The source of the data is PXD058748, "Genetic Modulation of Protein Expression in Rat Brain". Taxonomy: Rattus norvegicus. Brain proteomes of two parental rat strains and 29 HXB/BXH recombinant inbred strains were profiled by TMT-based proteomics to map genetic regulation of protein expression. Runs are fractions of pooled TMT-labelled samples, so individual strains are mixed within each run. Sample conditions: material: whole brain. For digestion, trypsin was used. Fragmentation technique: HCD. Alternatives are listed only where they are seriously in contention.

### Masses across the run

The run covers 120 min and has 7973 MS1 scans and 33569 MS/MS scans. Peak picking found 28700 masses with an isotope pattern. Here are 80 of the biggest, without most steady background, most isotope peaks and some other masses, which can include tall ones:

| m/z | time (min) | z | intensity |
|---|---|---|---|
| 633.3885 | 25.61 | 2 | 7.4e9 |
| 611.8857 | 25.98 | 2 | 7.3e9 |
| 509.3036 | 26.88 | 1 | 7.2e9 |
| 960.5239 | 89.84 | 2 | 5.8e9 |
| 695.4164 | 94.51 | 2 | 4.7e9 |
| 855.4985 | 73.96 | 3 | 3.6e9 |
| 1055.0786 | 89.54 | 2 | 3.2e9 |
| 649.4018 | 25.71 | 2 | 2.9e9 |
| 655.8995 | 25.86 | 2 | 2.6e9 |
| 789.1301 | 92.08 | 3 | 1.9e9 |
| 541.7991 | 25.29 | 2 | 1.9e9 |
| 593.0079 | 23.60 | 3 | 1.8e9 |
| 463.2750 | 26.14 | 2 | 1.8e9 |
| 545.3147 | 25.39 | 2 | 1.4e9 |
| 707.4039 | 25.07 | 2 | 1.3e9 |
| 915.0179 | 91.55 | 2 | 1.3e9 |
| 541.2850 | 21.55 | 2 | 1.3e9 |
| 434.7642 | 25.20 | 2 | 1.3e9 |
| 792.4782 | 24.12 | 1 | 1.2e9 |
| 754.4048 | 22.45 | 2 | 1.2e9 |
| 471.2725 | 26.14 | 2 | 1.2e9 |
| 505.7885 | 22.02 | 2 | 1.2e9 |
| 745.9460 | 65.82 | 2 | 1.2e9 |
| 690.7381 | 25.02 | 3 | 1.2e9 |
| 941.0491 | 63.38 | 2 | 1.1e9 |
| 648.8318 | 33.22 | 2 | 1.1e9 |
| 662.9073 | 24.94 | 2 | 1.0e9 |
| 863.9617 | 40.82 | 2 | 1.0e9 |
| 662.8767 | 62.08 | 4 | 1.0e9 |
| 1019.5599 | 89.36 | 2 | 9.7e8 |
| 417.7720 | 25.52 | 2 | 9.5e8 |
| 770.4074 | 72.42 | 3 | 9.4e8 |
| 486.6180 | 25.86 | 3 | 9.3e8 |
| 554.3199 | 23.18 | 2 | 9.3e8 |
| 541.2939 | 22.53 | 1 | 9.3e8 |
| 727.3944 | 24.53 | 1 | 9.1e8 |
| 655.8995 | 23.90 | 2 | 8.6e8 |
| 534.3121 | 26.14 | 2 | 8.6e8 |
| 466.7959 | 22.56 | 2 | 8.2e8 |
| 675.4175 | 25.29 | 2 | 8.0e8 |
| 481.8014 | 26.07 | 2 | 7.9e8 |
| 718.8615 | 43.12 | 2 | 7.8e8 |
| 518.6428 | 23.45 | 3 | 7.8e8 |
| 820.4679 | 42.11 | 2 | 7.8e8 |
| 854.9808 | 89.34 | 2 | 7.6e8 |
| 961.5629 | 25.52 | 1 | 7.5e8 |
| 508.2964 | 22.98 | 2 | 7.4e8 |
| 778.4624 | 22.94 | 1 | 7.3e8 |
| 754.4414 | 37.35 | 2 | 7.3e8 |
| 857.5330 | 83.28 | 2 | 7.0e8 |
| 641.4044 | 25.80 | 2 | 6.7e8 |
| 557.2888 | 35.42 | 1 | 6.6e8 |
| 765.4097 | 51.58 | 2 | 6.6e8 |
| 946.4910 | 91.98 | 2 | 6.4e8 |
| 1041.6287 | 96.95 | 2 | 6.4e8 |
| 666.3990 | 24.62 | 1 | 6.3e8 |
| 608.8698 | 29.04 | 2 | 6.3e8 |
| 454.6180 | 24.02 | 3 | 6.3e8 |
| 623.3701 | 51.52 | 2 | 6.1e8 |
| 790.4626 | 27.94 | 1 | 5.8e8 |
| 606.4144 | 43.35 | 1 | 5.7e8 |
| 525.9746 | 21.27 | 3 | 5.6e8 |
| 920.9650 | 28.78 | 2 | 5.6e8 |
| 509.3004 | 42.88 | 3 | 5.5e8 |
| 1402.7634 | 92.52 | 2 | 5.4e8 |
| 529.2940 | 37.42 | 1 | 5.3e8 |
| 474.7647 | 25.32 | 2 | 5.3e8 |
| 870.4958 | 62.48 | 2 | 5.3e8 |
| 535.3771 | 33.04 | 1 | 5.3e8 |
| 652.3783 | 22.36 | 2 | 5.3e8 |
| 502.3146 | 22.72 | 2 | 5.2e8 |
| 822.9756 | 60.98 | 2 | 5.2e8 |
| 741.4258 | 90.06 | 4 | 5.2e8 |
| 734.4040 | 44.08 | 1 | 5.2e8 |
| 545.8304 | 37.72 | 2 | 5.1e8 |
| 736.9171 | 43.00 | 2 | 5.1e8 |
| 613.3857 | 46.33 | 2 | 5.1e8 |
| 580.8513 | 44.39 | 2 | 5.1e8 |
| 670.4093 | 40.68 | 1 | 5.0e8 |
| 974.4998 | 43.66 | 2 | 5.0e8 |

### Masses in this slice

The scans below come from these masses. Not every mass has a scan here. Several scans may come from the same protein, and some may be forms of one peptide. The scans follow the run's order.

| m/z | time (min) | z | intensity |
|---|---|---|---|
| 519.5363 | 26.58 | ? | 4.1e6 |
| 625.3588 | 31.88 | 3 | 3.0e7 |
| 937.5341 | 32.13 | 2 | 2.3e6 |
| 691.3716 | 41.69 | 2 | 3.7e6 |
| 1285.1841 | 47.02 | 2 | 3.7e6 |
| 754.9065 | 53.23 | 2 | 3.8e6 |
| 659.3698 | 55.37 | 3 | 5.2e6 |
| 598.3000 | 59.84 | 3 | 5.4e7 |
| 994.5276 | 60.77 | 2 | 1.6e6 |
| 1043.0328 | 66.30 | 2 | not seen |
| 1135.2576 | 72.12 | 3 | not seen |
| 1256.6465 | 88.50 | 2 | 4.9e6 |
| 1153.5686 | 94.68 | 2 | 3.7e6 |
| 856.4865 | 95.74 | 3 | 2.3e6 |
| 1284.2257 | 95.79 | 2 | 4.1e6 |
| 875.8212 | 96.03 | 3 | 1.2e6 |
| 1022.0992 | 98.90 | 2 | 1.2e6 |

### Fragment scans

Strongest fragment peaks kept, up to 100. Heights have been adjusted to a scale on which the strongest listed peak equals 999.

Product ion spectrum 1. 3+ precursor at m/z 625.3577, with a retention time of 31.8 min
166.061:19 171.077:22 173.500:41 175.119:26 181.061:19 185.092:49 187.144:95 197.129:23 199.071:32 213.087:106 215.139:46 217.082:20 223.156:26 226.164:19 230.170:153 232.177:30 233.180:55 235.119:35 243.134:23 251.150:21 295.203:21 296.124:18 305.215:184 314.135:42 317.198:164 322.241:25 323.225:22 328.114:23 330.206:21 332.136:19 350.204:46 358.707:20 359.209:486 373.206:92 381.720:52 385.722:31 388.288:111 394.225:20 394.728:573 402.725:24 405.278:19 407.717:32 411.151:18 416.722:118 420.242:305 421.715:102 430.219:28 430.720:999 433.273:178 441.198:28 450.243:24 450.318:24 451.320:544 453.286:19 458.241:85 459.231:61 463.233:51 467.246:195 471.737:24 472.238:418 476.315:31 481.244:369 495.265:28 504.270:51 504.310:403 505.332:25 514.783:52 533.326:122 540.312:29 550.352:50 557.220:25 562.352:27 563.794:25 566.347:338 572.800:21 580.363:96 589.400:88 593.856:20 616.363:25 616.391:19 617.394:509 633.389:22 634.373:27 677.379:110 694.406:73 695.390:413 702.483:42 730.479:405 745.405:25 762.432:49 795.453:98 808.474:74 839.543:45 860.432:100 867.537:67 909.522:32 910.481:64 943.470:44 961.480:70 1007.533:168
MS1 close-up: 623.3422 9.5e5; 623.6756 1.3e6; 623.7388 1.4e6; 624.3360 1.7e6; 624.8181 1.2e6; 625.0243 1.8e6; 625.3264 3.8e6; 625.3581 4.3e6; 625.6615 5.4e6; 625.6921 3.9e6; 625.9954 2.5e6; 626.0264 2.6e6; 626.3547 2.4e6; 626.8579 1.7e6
First choice: [TMTpro]-QAILHPDTNEK[TMTpro] (0.99)
From: Sideroflexin-5 (Sfxn5, Q8CFD0)
Peak annotations:
226.164,y1++
296.124,internal PDT-H2O
305.215,whole tag
314.135,internal PDT
405.278,a1
433.273,b1
451.320,y1
463.233,internal LHPD
476.315,a2
495.265,y6-H2O++
504.270,y6++
504.310,b2
540.312,b7++
557.220,internal PDTNE
562.352,y2-H2O
563.794,y7-H2O++
572.800,y7++
580.363,y2
589.400,a3
617.394,b3
677.379,y3-NH3
694.406,y3
702.483,a4
730.479,b4
795.453,y4
839.543,a5
867.537,b5
910.481,y5
1007.533,y6

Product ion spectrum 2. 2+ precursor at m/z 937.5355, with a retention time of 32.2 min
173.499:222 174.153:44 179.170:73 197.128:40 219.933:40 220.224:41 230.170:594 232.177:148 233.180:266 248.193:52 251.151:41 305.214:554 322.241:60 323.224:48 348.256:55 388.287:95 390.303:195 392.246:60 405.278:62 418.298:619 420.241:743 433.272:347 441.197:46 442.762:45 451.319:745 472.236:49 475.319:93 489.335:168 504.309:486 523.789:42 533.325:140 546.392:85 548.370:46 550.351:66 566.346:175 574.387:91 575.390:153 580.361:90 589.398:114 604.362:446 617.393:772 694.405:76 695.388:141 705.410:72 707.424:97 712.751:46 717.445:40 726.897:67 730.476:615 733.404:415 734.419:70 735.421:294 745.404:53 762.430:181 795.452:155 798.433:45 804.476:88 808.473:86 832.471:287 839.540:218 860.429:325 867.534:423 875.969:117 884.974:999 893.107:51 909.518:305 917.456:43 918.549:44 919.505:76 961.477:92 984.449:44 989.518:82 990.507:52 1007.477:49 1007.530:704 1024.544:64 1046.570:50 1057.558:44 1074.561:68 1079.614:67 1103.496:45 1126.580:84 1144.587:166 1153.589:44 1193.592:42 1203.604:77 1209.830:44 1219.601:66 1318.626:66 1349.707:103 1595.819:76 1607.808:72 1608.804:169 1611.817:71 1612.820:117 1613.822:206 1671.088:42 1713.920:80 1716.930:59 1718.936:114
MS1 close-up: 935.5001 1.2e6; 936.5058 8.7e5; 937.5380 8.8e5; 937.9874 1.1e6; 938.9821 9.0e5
Same neutral mass as scan 1, at another charge and at about the same time. Recurring here: scan 1's b3, b4, b5, y1, y2, y3, y4 and y6.
First choice: [TMTpro]-QAILHPDTNEK[TMTpro] (0.99)
From: Sideroflexin-5 (Sfxn5, Q8CFD0)
Peak annotations:
305.214,whole tag
405.278,a1
433.272,b1
451.319,y1
504.309,b2
580.361,y2
589.398,a3
617.393,b3
694.405,y3
730.476,b4
795.452,y4
839.540,a5
867.534,b5
989.518,y6-H2O
990.507,y6-NH3
1007.530,y6
1079.614,b7
1126.580,y7-H2O
1144.587,y7

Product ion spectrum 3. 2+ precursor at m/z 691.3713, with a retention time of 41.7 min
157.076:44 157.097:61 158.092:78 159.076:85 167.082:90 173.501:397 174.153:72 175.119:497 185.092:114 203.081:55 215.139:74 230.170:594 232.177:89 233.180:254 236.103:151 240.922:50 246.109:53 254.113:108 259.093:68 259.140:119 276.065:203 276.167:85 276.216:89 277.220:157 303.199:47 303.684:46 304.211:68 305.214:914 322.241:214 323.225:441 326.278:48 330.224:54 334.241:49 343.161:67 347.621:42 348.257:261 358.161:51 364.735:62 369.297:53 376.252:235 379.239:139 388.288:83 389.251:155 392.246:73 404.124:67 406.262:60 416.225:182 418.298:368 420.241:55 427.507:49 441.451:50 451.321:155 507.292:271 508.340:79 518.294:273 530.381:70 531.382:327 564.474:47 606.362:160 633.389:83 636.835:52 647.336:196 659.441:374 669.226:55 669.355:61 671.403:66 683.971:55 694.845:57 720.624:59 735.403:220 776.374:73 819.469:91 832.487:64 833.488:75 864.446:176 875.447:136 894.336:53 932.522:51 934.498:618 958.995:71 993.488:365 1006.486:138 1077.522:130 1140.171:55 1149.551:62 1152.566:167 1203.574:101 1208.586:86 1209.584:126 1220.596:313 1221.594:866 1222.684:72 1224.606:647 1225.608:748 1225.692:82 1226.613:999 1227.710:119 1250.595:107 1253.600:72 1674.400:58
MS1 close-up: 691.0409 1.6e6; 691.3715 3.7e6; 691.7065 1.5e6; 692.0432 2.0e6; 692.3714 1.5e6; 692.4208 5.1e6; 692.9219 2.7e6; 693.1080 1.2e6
First choice: [TMTpro]-AMVEEEITR (0.99)
From: Cyclin-G-associated kinase (Gak, P97874)
Peak annotations:
158.092,y1-NH3
175.119,y1
259.140,y2-NH3
276.167,y2
305.214,whole tag
348.257,a1
358.161,internal VEE
376.252,b1
389.251,y3
507.292,b2
518.294,y4
606.362,b3
647.336,y5
735.403,b4
776.374,y6
864.446,b5
875.447,y7
993.488,b6
1006.486,y8

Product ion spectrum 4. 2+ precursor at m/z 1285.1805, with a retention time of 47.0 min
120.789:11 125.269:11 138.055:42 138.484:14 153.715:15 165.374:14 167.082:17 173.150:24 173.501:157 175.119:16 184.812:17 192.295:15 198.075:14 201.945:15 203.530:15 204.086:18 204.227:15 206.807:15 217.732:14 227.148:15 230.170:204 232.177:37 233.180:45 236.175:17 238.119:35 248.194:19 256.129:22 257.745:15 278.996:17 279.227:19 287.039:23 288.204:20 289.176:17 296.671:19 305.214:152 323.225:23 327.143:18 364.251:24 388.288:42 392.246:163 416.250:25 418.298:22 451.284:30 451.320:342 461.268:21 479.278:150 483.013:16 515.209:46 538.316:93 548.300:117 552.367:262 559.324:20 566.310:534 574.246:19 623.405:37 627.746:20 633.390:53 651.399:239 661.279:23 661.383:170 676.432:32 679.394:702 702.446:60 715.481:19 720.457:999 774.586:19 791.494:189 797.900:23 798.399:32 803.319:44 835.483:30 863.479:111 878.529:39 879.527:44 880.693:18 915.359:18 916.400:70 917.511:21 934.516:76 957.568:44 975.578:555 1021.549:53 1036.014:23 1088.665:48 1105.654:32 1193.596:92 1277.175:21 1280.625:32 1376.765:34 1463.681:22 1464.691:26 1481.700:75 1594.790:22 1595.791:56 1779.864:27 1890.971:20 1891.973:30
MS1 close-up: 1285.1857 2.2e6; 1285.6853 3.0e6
First choice: [TMTpro]-SSSLPSASGDSSNLPSAPATK[TMTpro] (0.99)
From: Enhancer trap locus 4 (Etl4, A0A8I6GEH8)
Peak annotations:
238.119,internal PSA-H2O
256.129,internal PSA
305.214,whole tag
364.251,a1
392.246,b1
451.284,a2
451.320,y1
461.268,b2-H2O
479.278,b2
515.209,internal PSASGD
538.316,a3
548.300,b3-H2O
552.367,y2
566.310,b3
623.405,y3
651.399,a4
661.383,b4-H2O
679.394,b4
702.446,y4-H2O
720.457,y4
791.494,y5
835.483,a6
863.479,b6
878.529,y6
934.516,b7
957.568,y7-H2O
975.578,y7
1021.549,b8
1088.665,y8
1193.596,b10
1280.625,b11
1376.765,y11
1463.681,b13-H2O
1464.691,b13-H2O 13C
1481.700,b13
1594.790,b14
1890.971,y17
1891.973,y17 13C

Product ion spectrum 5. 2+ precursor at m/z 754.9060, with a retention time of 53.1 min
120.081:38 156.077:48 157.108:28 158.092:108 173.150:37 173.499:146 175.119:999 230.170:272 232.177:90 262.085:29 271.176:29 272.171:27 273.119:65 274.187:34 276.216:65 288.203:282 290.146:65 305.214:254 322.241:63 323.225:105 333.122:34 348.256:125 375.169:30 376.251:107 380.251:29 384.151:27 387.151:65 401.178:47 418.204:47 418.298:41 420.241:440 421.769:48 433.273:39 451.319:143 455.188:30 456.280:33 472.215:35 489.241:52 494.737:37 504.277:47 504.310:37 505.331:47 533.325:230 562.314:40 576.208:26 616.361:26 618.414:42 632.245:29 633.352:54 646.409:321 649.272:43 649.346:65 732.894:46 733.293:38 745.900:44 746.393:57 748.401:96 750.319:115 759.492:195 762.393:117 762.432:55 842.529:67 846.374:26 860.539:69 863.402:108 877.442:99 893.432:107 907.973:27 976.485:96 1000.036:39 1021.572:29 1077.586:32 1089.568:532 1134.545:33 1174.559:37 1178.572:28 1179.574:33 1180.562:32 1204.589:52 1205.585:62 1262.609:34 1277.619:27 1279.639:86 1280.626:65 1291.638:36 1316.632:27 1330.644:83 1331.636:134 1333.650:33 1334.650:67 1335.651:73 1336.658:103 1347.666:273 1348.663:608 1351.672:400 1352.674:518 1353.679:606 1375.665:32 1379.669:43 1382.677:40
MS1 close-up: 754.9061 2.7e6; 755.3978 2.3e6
First choice: [TMTpro]-DLLLTC[Carbamidomethyl]AQDR (0.99)
From: Echinoderm microtubule-associated protein-like 4 (Eml4, A0A0G2K2Z0)
Peak annotations:
157.108,y1-H2O
158.092,y1-NH3
175.119,y1
273.119,y2-NH3
290.146,y2
305.214,whole tag
333.122,internal TC[Carbamidomethyl]A
375.169,internal LTC[Carbamidomethyl]
401.178,y3-NH3
418.204,y3
420.241,b1
472.215,y4-NH3
489.241,y4
505.331,a2
533.325,b2
618.414,a3
632.245,y5-NH3
646.409,b3
649.272,y5
733.293,y6-NH3
745.900,precursor-H2O++
746.393,precursor-NH3++
750.319,y6
759.492,b4
842.529,b5-H2O
846.374,y7-NH3
860.539,b5
863.402,y7
976.485,y8
1089.568,y9
Likely also present: [TMTpro]-AQEEMISELR (2+, m/z 755.40): y2 288.203, y4 504.277, b2 504.310, b3 633.352, y6 748.401, b4 762.393, y7 877.442, b5 893.432, y9 1134.545

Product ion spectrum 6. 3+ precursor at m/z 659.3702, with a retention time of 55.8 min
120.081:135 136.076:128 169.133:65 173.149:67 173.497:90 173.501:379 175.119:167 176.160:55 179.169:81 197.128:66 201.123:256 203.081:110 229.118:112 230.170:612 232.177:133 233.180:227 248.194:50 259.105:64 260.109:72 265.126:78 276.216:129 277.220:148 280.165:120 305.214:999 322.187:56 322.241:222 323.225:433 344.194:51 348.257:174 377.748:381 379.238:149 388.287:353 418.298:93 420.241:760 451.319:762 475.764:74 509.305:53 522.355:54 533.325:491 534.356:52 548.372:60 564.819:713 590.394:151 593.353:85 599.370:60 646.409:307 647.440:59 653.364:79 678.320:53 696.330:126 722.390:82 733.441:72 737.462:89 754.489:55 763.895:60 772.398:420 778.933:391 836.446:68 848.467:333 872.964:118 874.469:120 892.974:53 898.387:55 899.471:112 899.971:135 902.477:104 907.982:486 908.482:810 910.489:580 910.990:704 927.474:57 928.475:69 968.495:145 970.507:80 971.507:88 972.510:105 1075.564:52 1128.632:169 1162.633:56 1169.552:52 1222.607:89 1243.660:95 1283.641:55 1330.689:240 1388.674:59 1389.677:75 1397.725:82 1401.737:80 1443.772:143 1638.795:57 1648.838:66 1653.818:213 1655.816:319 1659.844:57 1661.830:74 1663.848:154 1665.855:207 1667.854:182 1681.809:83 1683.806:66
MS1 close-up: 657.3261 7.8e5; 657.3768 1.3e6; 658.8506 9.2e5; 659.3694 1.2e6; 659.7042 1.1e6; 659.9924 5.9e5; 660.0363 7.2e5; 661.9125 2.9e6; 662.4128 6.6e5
First choice: [TMTpro]-DIISDTSGEFRK[TMTpro] (0.99)
From: Annexin A2 (Anxa2, Q07936)
Peak annotations:
120.081,imm F
305.214,whole tag
377.748,y3++
420.241,b1
451.319,y1
533.325,b2
564.819,y7++
590.394,y2-NH3
646.409,b3
653.364,precursor-H2O+++
722.390,y10++
733.441,b4
737.462,y3-NH3
754.489,y3
778.933,y11++
848.467,b5
1075.564,b8-H2O
1128.632,y7
1222.607,b9
1243.660,y8
1330.689,y9
1443.772,y10

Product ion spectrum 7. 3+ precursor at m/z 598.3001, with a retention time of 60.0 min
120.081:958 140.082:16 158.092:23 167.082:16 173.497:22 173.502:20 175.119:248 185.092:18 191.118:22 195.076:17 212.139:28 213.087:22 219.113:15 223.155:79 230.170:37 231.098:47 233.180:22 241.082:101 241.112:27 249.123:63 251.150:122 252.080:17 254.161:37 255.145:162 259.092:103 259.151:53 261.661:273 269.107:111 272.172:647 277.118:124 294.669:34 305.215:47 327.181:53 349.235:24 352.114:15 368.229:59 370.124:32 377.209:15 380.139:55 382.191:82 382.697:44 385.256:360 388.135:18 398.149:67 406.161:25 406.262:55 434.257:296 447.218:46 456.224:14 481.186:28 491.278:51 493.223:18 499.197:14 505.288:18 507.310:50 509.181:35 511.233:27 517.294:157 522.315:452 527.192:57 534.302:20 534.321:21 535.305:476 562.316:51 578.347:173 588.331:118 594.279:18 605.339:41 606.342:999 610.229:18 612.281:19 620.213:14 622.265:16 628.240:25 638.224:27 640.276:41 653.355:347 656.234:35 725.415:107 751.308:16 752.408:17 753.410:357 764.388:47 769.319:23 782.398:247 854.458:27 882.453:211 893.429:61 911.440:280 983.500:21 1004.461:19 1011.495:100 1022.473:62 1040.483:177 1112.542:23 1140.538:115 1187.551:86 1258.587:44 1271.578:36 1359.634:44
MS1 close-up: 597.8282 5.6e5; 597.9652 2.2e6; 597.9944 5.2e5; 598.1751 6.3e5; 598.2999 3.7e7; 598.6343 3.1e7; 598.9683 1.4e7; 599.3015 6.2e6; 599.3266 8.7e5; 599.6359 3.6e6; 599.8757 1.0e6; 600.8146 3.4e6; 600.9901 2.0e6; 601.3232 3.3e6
First choice: [TMTpro]-ETAFEEEMHLPR (0.99)
From: Gprc5b protein (Gprc5b, B2RZ13)
Peak annotations:
120.081,imm F
158.092,y1-NH3
175.119,y1
191.118,internal AF-CO
219.113,internal AF
223.155,internal HL-CO
231.098,internal EE-CO
241.082,internal EE-H2O
241.112,internal MH-CO
249.123,internal FE-CO
251.150,internal HL
254.161,y2-H2O
255.145,y2-NH3
259.092,internal EE
261.661,y4++
269.107,internal MH
272.172,y2
277.118,internal FE
305.215,whole tag
327.181,y5++
368.229,y3-NH3
370.124,internal EEE-H2O
380.139,internal EMH-H2O
382.191,internal MHL
382.697,y6-H2O++
385.256,y3
388.135,internal EEE
398.149,internal EMH
406.161,internal FEE
406.262,a1
434.257,b1
447.218,y7-H2O++
456.224,y7++
505.288,y4-NH3
507.310,a2
511.233,internal EMHL
517.294,b2-H2O
522.315,y4
527.192,internal EEMH
535.305,b2
578.347,a3
588.331,b3-H2O
594.279,y9++
606.342,b3
653.355,y5
725.415,a4
753.410,b4
764.388,y6-H2O
782.398,y6
854.458,a5
882.453,b5
893.429,y7-H2O
911.440,y7
983.500,a6
1011.495,b6
1022.473,y8-H2O
1040.483,y8
1112.542,a7
1140.538,b7
1187.551,y9
1258.587,y10
1271.578,b8
1359.634,y11

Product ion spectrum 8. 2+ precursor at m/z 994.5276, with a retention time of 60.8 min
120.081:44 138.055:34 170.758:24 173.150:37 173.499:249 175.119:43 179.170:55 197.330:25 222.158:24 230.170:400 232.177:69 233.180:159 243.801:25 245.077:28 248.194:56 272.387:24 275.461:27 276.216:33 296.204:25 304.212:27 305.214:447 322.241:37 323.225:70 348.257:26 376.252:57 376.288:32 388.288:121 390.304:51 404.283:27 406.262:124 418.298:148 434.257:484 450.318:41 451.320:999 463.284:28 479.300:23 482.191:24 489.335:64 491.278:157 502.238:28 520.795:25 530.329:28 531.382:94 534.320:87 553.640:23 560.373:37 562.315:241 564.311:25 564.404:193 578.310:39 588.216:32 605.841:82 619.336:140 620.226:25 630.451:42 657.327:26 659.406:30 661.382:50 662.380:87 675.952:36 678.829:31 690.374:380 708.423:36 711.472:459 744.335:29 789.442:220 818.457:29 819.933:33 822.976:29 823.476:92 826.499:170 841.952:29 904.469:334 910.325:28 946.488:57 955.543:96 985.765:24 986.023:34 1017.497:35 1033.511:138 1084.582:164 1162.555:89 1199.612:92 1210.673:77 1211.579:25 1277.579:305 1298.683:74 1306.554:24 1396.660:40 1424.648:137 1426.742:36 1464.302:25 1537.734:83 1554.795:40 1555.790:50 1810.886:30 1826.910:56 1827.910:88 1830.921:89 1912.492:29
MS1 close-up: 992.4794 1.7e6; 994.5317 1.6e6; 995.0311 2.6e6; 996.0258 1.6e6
First choice: [TMTpro]-EGAGAVDEEDFIK[TMTpro] (0.99)
From: Cytoplasmic linker associated protein 1 (Clasp1, F1LNQ9)
Peak annotations:
120.081,imm F
245.077,internal DE
305.214,whole tag
406.262,a1
434.257,b1
451.320,y1
463.284,a2
491.278,b2
534.320,a3
562.315,b3
564.404,y2
619.336,b4
662.380,a5
690.374,b5
711.472,y3
789.442,b6
826.499,y4
904.469,b7
955.543,y5
1033.511,b8
1084.582,y6
1162.555,b9
1199.612,y7
1277.579,b10
1298.683,y8
1396.660,a11
1424.648,b11
1426.742,y10
1537.734,b12
1554.795,y12
1555.790,y12 13C

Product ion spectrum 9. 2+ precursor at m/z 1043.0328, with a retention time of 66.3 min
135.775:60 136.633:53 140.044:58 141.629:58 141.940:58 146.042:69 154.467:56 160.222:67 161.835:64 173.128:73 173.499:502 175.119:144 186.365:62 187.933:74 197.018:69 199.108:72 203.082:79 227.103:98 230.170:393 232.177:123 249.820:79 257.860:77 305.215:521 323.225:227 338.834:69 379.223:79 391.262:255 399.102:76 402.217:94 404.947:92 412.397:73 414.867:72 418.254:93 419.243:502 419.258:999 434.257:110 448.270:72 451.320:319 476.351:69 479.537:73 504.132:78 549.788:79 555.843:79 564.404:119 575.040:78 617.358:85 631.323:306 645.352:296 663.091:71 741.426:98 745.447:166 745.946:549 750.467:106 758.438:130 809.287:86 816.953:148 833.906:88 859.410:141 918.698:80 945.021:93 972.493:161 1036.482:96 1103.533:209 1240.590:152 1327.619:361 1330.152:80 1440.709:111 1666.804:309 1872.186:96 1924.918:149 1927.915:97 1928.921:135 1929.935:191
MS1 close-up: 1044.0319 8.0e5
First choice: [TMTpro]-NPEISHMLNNPDIMR (0.99)
From: Ubiquilin 1, isoform CRA_b (Ubqln1, A6KAL1)
Peak annotations:
175.119,y1
305.215,whole tag
391.262,a1
402.217,y3-NH3
419.243,y3
419.258,b1
617.358,a3
631.323,y5
645.352,b3
758.438,b4
833.906,b12++
859.410,y7
972.493,y8
1103.533,y9
1240.590,y10
1327.619,y11
1440.709,y12
1666.804,b12

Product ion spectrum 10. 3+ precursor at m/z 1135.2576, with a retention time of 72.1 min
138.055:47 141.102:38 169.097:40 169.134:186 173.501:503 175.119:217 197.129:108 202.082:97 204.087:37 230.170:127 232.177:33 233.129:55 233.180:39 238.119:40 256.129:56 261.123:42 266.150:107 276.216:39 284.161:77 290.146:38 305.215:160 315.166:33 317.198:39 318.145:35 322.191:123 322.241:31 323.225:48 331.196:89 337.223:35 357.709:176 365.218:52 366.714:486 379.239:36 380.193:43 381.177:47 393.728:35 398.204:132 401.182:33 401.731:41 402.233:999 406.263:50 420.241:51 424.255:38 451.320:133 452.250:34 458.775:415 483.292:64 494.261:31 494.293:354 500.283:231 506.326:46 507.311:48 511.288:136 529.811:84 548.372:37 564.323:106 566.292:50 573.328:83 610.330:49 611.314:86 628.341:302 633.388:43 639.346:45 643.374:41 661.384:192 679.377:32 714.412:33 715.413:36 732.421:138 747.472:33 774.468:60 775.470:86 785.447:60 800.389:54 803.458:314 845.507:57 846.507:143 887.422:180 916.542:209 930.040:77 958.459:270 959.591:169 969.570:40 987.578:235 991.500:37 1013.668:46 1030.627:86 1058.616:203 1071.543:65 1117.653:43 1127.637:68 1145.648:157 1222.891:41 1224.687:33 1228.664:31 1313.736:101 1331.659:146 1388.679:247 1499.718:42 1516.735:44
First choice: [TMTpro]-TM[Oxidation]ATAALAASPAPVSNLQGPYLASGDQPLDR (0.90)
From: Voltage-dependent L-type calcium channel subunit beta-1 (Cacnb1, A0A0G2K4U4)
Peak annotations:
175.119,y1
290.146,y2
305.215,whole tag
406.263,b1
500.283,y4
610.330,y5-H2O
611.314,y5-NH3
628.341,y5
661.384,b4-CH4SO
732.421,b5-CH4SO
800.389,y7
803.458,b6-CH4SO
887.422,y8
916.542,b7-CH4SO
958.459,y9
987.578,b8-CH4SO
1058.616,b9-CH4SO
1071.543,y10
1145.648,b10-CH4SO
1313.736,b12-CH4SO
1331.659,y12
1388.679,y13
1499.718,y14-NH3
1516.735,y14

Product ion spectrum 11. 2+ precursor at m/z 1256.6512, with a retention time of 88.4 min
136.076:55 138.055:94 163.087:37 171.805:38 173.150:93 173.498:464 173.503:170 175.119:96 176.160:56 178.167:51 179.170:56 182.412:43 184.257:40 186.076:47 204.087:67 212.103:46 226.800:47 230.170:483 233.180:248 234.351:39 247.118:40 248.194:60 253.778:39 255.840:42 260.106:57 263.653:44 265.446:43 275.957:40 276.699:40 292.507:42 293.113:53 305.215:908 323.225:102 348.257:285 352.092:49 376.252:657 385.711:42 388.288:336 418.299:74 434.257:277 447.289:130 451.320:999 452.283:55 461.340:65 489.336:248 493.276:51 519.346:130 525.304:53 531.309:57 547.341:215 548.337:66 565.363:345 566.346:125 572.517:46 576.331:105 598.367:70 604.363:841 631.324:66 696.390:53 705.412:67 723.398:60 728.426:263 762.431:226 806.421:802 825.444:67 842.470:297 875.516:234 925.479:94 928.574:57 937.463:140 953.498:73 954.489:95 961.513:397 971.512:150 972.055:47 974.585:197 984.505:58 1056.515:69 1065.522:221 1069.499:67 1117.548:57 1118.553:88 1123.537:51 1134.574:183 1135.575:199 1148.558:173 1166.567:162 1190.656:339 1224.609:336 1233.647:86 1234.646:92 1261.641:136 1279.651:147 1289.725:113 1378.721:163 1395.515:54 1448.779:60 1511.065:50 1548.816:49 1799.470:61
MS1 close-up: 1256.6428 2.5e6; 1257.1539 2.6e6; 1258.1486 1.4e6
First choice: [TMTpro]-ALDSDMQTLVYENYNK[TMTpro] (0.99)
From: Vacuolar protein sorting-associated protein 51 homolog (Vps51, A6HZC7)
Peak annotations:
136.076,imm Y
260.106,internal MQ
293.113,internal YE
305.215,whole tag
348.257,a1
376.252,b1
451.320,y1
461.340,a2
489.336,b2
548.337,y2-NH3
565.363,y2
604.363,b3
728.426,y3
806.421,b5
825.444,y4-NH3
842.470,y4
937.463,b6
953.498,y5-H2O
954.489,y5-NH3
971.512,y5
1065.522,b7
1117.548,y6-NH3
1134.574,y6
1135.575,y6 13C
1148.558,b8-H2O
1166.567,b8
1233.647,y7
1234.646,y7 13C
1261.641,b9-H2O
1279.651,b9
1378.721,b10

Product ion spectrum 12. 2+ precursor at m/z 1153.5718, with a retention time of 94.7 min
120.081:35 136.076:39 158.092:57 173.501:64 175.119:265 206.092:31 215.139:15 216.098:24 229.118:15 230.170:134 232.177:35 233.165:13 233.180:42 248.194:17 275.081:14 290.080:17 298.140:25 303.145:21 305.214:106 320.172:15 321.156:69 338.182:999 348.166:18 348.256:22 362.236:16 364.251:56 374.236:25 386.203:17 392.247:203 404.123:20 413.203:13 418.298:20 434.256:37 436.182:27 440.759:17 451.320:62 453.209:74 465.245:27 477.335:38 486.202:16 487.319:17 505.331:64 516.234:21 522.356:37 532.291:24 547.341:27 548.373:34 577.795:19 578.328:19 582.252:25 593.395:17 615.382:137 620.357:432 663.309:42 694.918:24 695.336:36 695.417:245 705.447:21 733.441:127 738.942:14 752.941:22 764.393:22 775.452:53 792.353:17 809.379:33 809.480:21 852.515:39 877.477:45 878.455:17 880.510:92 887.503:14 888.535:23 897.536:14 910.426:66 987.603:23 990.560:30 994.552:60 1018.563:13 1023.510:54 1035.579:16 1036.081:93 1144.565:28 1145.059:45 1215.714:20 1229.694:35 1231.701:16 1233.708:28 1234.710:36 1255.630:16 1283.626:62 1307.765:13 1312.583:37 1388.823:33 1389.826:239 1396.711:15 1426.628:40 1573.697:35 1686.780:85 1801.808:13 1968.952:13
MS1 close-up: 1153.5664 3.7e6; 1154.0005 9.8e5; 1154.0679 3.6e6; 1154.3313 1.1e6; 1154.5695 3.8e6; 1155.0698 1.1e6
First choice: [TMTpro]-SLDLFNC[Carbamidomethyl]EITNLEDYR (0.99)
From: Acidic leucine-rich nuclear phosphoprotein 32 family member E (Anp32e, Q5XIE0)
Peak annotations:
120.081,imm F
136.076,imm Y
158.092,y1-NH3
175.119,y1
215.139,internal IT
216.098,internal TN
229.118,internal LD
275.081,internal NC[Carbamidomethyl]
290.080,internal C[Carbamidomethyl]E
305.214,whole tag
320.172,y2-H2O
321.156,y2-NH3
338.182,y2
364.251,a1
392.247,b1
404.123,internal NC[Carbamidomethyl]E
436.182,y3-NH3
453.209,y3
477.335,a2
487.319,b2-H2O
505.331,b2
582.252,y4
620.357,b3
695.336,y5
705.447,a4
733.441,b4
792.353,y6-NH3
809.379,y6
852.515,a5
880.510,b5
910.426,y7
994.552,b6
1023.510,y8
1144.565,precursor-H2O++
1145.059,precursor-NH3++
1255.630,a8
1283.626,b8
1312.583,y10
1396.711,b9
1426.628,y11
1573.697,y12
1686.780,y13
1801.808,y14
1968.952,b14

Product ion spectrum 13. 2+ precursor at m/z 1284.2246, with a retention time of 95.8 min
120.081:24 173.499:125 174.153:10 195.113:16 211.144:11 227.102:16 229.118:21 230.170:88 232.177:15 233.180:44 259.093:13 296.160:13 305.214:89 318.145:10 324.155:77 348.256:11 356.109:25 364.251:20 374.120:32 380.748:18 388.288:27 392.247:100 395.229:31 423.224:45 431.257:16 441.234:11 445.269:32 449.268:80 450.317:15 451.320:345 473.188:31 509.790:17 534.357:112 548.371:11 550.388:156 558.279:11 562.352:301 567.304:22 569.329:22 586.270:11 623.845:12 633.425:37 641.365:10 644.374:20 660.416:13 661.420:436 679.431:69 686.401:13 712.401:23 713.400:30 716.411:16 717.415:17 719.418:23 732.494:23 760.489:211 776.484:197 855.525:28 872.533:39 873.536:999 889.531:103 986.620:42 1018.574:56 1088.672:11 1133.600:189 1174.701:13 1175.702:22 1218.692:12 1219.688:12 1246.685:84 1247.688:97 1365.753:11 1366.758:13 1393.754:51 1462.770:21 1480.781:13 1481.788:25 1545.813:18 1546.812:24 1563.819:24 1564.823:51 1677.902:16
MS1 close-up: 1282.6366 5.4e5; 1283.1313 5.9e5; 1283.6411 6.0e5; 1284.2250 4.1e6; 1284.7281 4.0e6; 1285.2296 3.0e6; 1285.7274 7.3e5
First choice: [TMTpro]-SGLVVEEDLFSTLPPEVK[TMTpro] (0.99)
From: Volume-regulated anion channel subunit LRRC8A (Lrrc8a, Q4V8I7)
Peak annotations:
120.081,imm F
195.113,internal PP
211.144,internal LP
227.102,internal PE
229.118,internal VE
259.093,internal EE
305.214,whole tag
324.155,internal PPE
356.109,internal EED-H2O
364.251,a1
374.120,internal EED
392.247,b1
423.224,internal PPEV
431.257,b2-H2O
449.268,b2
451.320,y1
473.188,internal VEED
534.357,a3
550.388,y2
562.352,b3
633.425,a4
661.420,b4
679.431,y3
732.494,a5
760.489,b5
776.484,y4
855.525,y5-H2O
873.536,y5
889.531,b6
986.620,y6
1018.574,b7
1133.600,b8
1174.701,y8
1218.692,a9
1219.688,a9 13C
1246.685,b9
1247.688,b9 13C
1365.753,a10
1366.758,a10 13C
1393.754,b10
1462.770,b11-H2O
1480.781,b11
1563.819,b12-H2O

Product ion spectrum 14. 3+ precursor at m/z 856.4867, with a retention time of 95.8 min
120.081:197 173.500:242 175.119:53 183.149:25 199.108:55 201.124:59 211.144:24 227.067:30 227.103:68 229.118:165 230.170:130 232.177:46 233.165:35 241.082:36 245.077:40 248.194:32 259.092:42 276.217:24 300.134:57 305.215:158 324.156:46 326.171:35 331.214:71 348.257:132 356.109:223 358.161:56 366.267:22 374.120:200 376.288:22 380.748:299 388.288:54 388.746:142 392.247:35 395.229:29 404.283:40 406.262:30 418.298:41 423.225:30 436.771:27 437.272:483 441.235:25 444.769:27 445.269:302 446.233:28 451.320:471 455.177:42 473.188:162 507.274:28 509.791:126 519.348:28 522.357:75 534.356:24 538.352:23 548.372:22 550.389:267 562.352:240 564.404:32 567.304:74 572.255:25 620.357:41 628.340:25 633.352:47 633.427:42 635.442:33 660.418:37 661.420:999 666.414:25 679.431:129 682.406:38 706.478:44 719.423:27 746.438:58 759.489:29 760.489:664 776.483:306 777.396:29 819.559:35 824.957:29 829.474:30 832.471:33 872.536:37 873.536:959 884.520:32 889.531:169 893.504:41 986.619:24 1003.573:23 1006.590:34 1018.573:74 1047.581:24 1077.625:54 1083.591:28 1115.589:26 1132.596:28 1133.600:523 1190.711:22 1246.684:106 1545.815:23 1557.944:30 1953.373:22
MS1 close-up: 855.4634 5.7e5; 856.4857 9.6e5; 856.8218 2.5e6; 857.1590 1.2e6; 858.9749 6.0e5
The same neutral mass as scan 13, at another charge and at about the same time. Shared peaks include scan 13's b8, b9, y1, y2, y3, y4, y5 and y6.
First choice: [TMTpro]-SGLVVEEDLFSTLPPEVK[TMTpro] (0.99)
From: Volume-regulated anion channel subunit LRRC8A (Lrrc8a, Q4V8I7)
Peak annotations:
120.081,imm F
183.149,internal LP-CO
199.108,internal PE-CO
201.124,internal VE-CO
211.144,internal LP
227.067,internal ED-H2O
227.103,internal PE
229.118,internal VE
241.082,internal EE-H2O
245.077,internal ED
259.092,internal EE
305.215,whole tag
324.156,internal PPE
326.171,internal PEV
331.214,y3-H2O++
356.109,internal EED-H2O
358.161,internal VEE
374.120,internal EED
388.746,y4++
392.247,b1
423.225,internal PPEV
437.272,y5++
451.320,y1
473.188,internal VEED
534.356,a3
550.389,y2
562.352,b3
633.427,a4
661.420,b4
679.431,y3
760.489,b5
776.483,y4
873.536,y5
889.531,b6
986.619,y6
1018.573,b7
1115.589,b8-H2O
1133.600,b8
1246.684,b9

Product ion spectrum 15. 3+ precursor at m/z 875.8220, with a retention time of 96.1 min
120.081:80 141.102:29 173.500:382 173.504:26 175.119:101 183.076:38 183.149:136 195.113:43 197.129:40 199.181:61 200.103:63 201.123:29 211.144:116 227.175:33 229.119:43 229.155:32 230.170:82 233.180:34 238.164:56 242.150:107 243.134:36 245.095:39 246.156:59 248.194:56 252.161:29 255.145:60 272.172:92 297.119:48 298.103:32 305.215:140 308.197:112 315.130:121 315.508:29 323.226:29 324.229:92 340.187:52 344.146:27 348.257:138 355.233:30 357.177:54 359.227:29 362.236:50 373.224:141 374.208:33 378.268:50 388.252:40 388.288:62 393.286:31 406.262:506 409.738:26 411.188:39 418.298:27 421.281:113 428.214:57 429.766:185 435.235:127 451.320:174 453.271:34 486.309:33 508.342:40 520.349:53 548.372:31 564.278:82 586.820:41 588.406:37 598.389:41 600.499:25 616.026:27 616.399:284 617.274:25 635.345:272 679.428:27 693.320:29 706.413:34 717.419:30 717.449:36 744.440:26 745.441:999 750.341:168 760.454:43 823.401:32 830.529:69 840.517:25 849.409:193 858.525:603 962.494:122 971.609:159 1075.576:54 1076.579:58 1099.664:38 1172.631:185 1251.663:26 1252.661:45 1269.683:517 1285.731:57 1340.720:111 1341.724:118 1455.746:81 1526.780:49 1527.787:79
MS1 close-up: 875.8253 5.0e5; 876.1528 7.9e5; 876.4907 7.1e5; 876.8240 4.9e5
First choice: [TMTpro]-TPIEILQADAPPIIVGEEYPR (0.99)
From: ubiquitinyl hydrolase 1 (Otud6b, A0A1W2Q6D9)
Peak annotations:
175.119,y1
183.149,internal PI-CO
195.113,internal PP
199.181,internal IL-CO
200.103,internal QA
211.144,internal PI
227.175,internal IL
242.150,internal LQ
243.134,internal IE
255.145,y2-NH3
272.172,y2
305.215,whole tag
308.197,internal PPI
315.130,internal QAD
324.229,internal PII
340.187,internal PIE
355.233,internal ILQ
378.268,a1
406.262,b1
421.281,internal PPII
428.214,internal LQAD
435.235,y3
453.271,internal PIEI
520.349,internal PPIIV
564.278,y4
586.820,y10++
588.406,a3
598.389,b3-H2O
616.399,b3
635.345,y11++
693.320,y5
717.449,a4
745.441,b4
750.341,y6
830.529,a5
840.517,b5-H2O
849.409,y7
858.525,b5
962.494,y8
971.609,b6
1075.576,y9
1076.579,y9 13C
1099.664,b7
1172.631,y10
1251.663,y11-H2O
1252.661,y11-NH3
1269.683,y11
1285.731,b9
1340.720,y12
1341.724,y12 13C
1455.746,y13
1526.780,y14
1527.787,y14 13C

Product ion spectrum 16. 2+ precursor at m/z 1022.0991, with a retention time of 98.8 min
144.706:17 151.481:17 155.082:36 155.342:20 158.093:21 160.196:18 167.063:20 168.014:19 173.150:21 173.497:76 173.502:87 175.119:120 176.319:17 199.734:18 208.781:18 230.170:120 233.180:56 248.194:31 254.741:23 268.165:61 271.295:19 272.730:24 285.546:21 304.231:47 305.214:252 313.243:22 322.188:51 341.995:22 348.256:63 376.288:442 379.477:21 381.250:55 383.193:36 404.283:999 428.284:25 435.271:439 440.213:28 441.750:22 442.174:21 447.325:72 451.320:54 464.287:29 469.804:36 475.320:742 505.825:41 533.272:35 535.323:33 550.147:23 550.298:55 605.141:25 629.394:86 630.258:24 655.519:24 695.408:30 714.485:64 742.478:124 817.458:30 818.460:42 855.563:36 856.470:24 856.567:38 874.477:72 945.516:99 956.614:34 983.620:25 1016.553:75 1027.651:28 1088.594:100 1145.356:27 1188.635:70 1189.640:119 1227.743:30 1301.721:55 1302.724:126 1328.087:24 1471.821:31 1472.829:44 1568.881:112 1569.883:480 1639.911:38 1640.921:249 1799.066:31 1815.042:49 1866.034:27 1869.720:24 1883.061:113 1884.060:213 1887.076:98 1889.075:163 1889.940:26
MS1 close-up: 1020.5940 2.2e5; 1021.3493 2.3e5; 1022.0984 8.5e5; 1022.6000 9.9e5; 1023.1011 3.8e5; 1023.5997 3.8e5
First choice: [TMTpro]-VAPGILTAAAGPVADLFR (0.99)
From: Similar to RalBP1 associated Eps domain containing protein 2 (RalBP1-interacting protein 2) (Predicted) (Reps2, A6K2P2)
Peak annotations:
155.082,internal PG
158.093,y1-NH3
175.119,y1
268.165,internal PGI
305.214,whole tag
322.188,y2
376.288,a1
381.250,internal PGIL
383.193,internal PVAD
404.283,b1
435.271,y3
447.325,a2
475.320,b2
533.272,y4-NH3
550.298,y4
629.394,b4
714.485,a5
742.478,b5
817.458,y7
855.563,b6
856.470,y8-H2O
856.567,b6 13C
874.477,y8
945.516,y9
956.614,b7
1016.553,y10
1027.651,b8
1188.635,y12
1301.721,y13
1471.821,y15
1472.829,y15 13C
1568.881,y16
1639.911,y17

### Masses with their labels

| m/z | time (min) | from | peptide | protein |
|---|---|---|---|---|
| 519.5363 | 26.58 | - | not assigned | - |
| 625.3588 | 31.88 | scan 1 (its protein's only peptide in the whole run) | [TMTpro]-QAILHPDTNEK[TMTpro] | Sfxn5 (rests on one peptide) |
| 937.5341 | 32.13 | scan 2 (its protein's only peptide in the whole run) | [TMTpro]-QAILHPDTNEK[TMTpro] | Sfxn5 (rests on one peptide) |
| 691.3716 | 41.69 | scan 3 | [TMTpro]-AMVEEEITR | Gak |
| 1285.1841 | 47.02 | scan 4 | [TMTpro]-SSSLPSASGDSSNLPSAPATK[TMTpro] | Etl4 |
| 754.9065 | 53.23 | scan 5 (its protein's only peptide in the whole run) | [TMTpro]-DLLLTC[Carbamidomethyl]AQDR | Eml4 (rests on one peptide) |
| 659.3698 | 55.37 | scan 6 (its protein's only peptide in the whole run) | [TMTpro]-DIISDTSGEFRK[TMTpro] | Anxa2 (rests on one peptide) |
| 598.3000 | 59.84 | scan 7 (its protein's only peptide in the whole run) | [TMTpro]-ETAFEEEMHLPR | Gprc5b (rests on one peptide) |
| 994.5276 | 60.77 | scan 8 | [TMTpro]-EGAGAVDEEDFIK[TMTpro] | Clasp1 |
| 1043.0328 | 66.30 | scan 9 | [TMTpro]-NPEISHMLNNPDIMR | Ubqln1 |
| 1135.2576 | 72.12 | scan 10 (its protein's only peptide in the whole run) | [TMTpro]-TM[Oxidation]ATAALAASPAPVSNLQGPYLASGDQPLDR | Cacnb1 (rests on one peptide) |
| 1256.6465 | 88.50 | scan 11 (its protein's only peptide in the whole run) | [TMTpro]-ALDSDMQTLVYENYNK[TMTpro] | Vps51 (rests on one peptide) |
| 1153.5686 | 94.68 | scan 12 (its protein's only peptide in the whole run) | [TMTpro]-SLDLFNC[Carbamidomethyl]EITNLEDYR | Anp32e (rests on one peptide) |
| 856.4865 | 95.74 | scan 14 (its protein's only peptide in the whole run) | [TMTpro]-SGLVVEEDLFSTLPPEVK[TMTpro] | Lrrc8a (rests on one peptide) |
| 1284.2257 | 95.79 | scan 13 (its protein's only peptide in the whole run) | [TMTpro]-SGLVVEEDLFSTLPPEVK[TMTpro] | Lrrc8a (rests on one peptide) |
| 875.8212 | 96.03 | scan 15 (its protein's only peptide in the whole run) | [TMTpro]-TPIEILQADAPPIIVGEEYPR | Otud6b (rests on one peptide) |
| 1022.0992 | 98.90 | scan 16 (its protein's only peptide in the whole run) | [TMTpro]-VAPGILTAAAGPVADLFR | Reps2 (rests on one peptide) |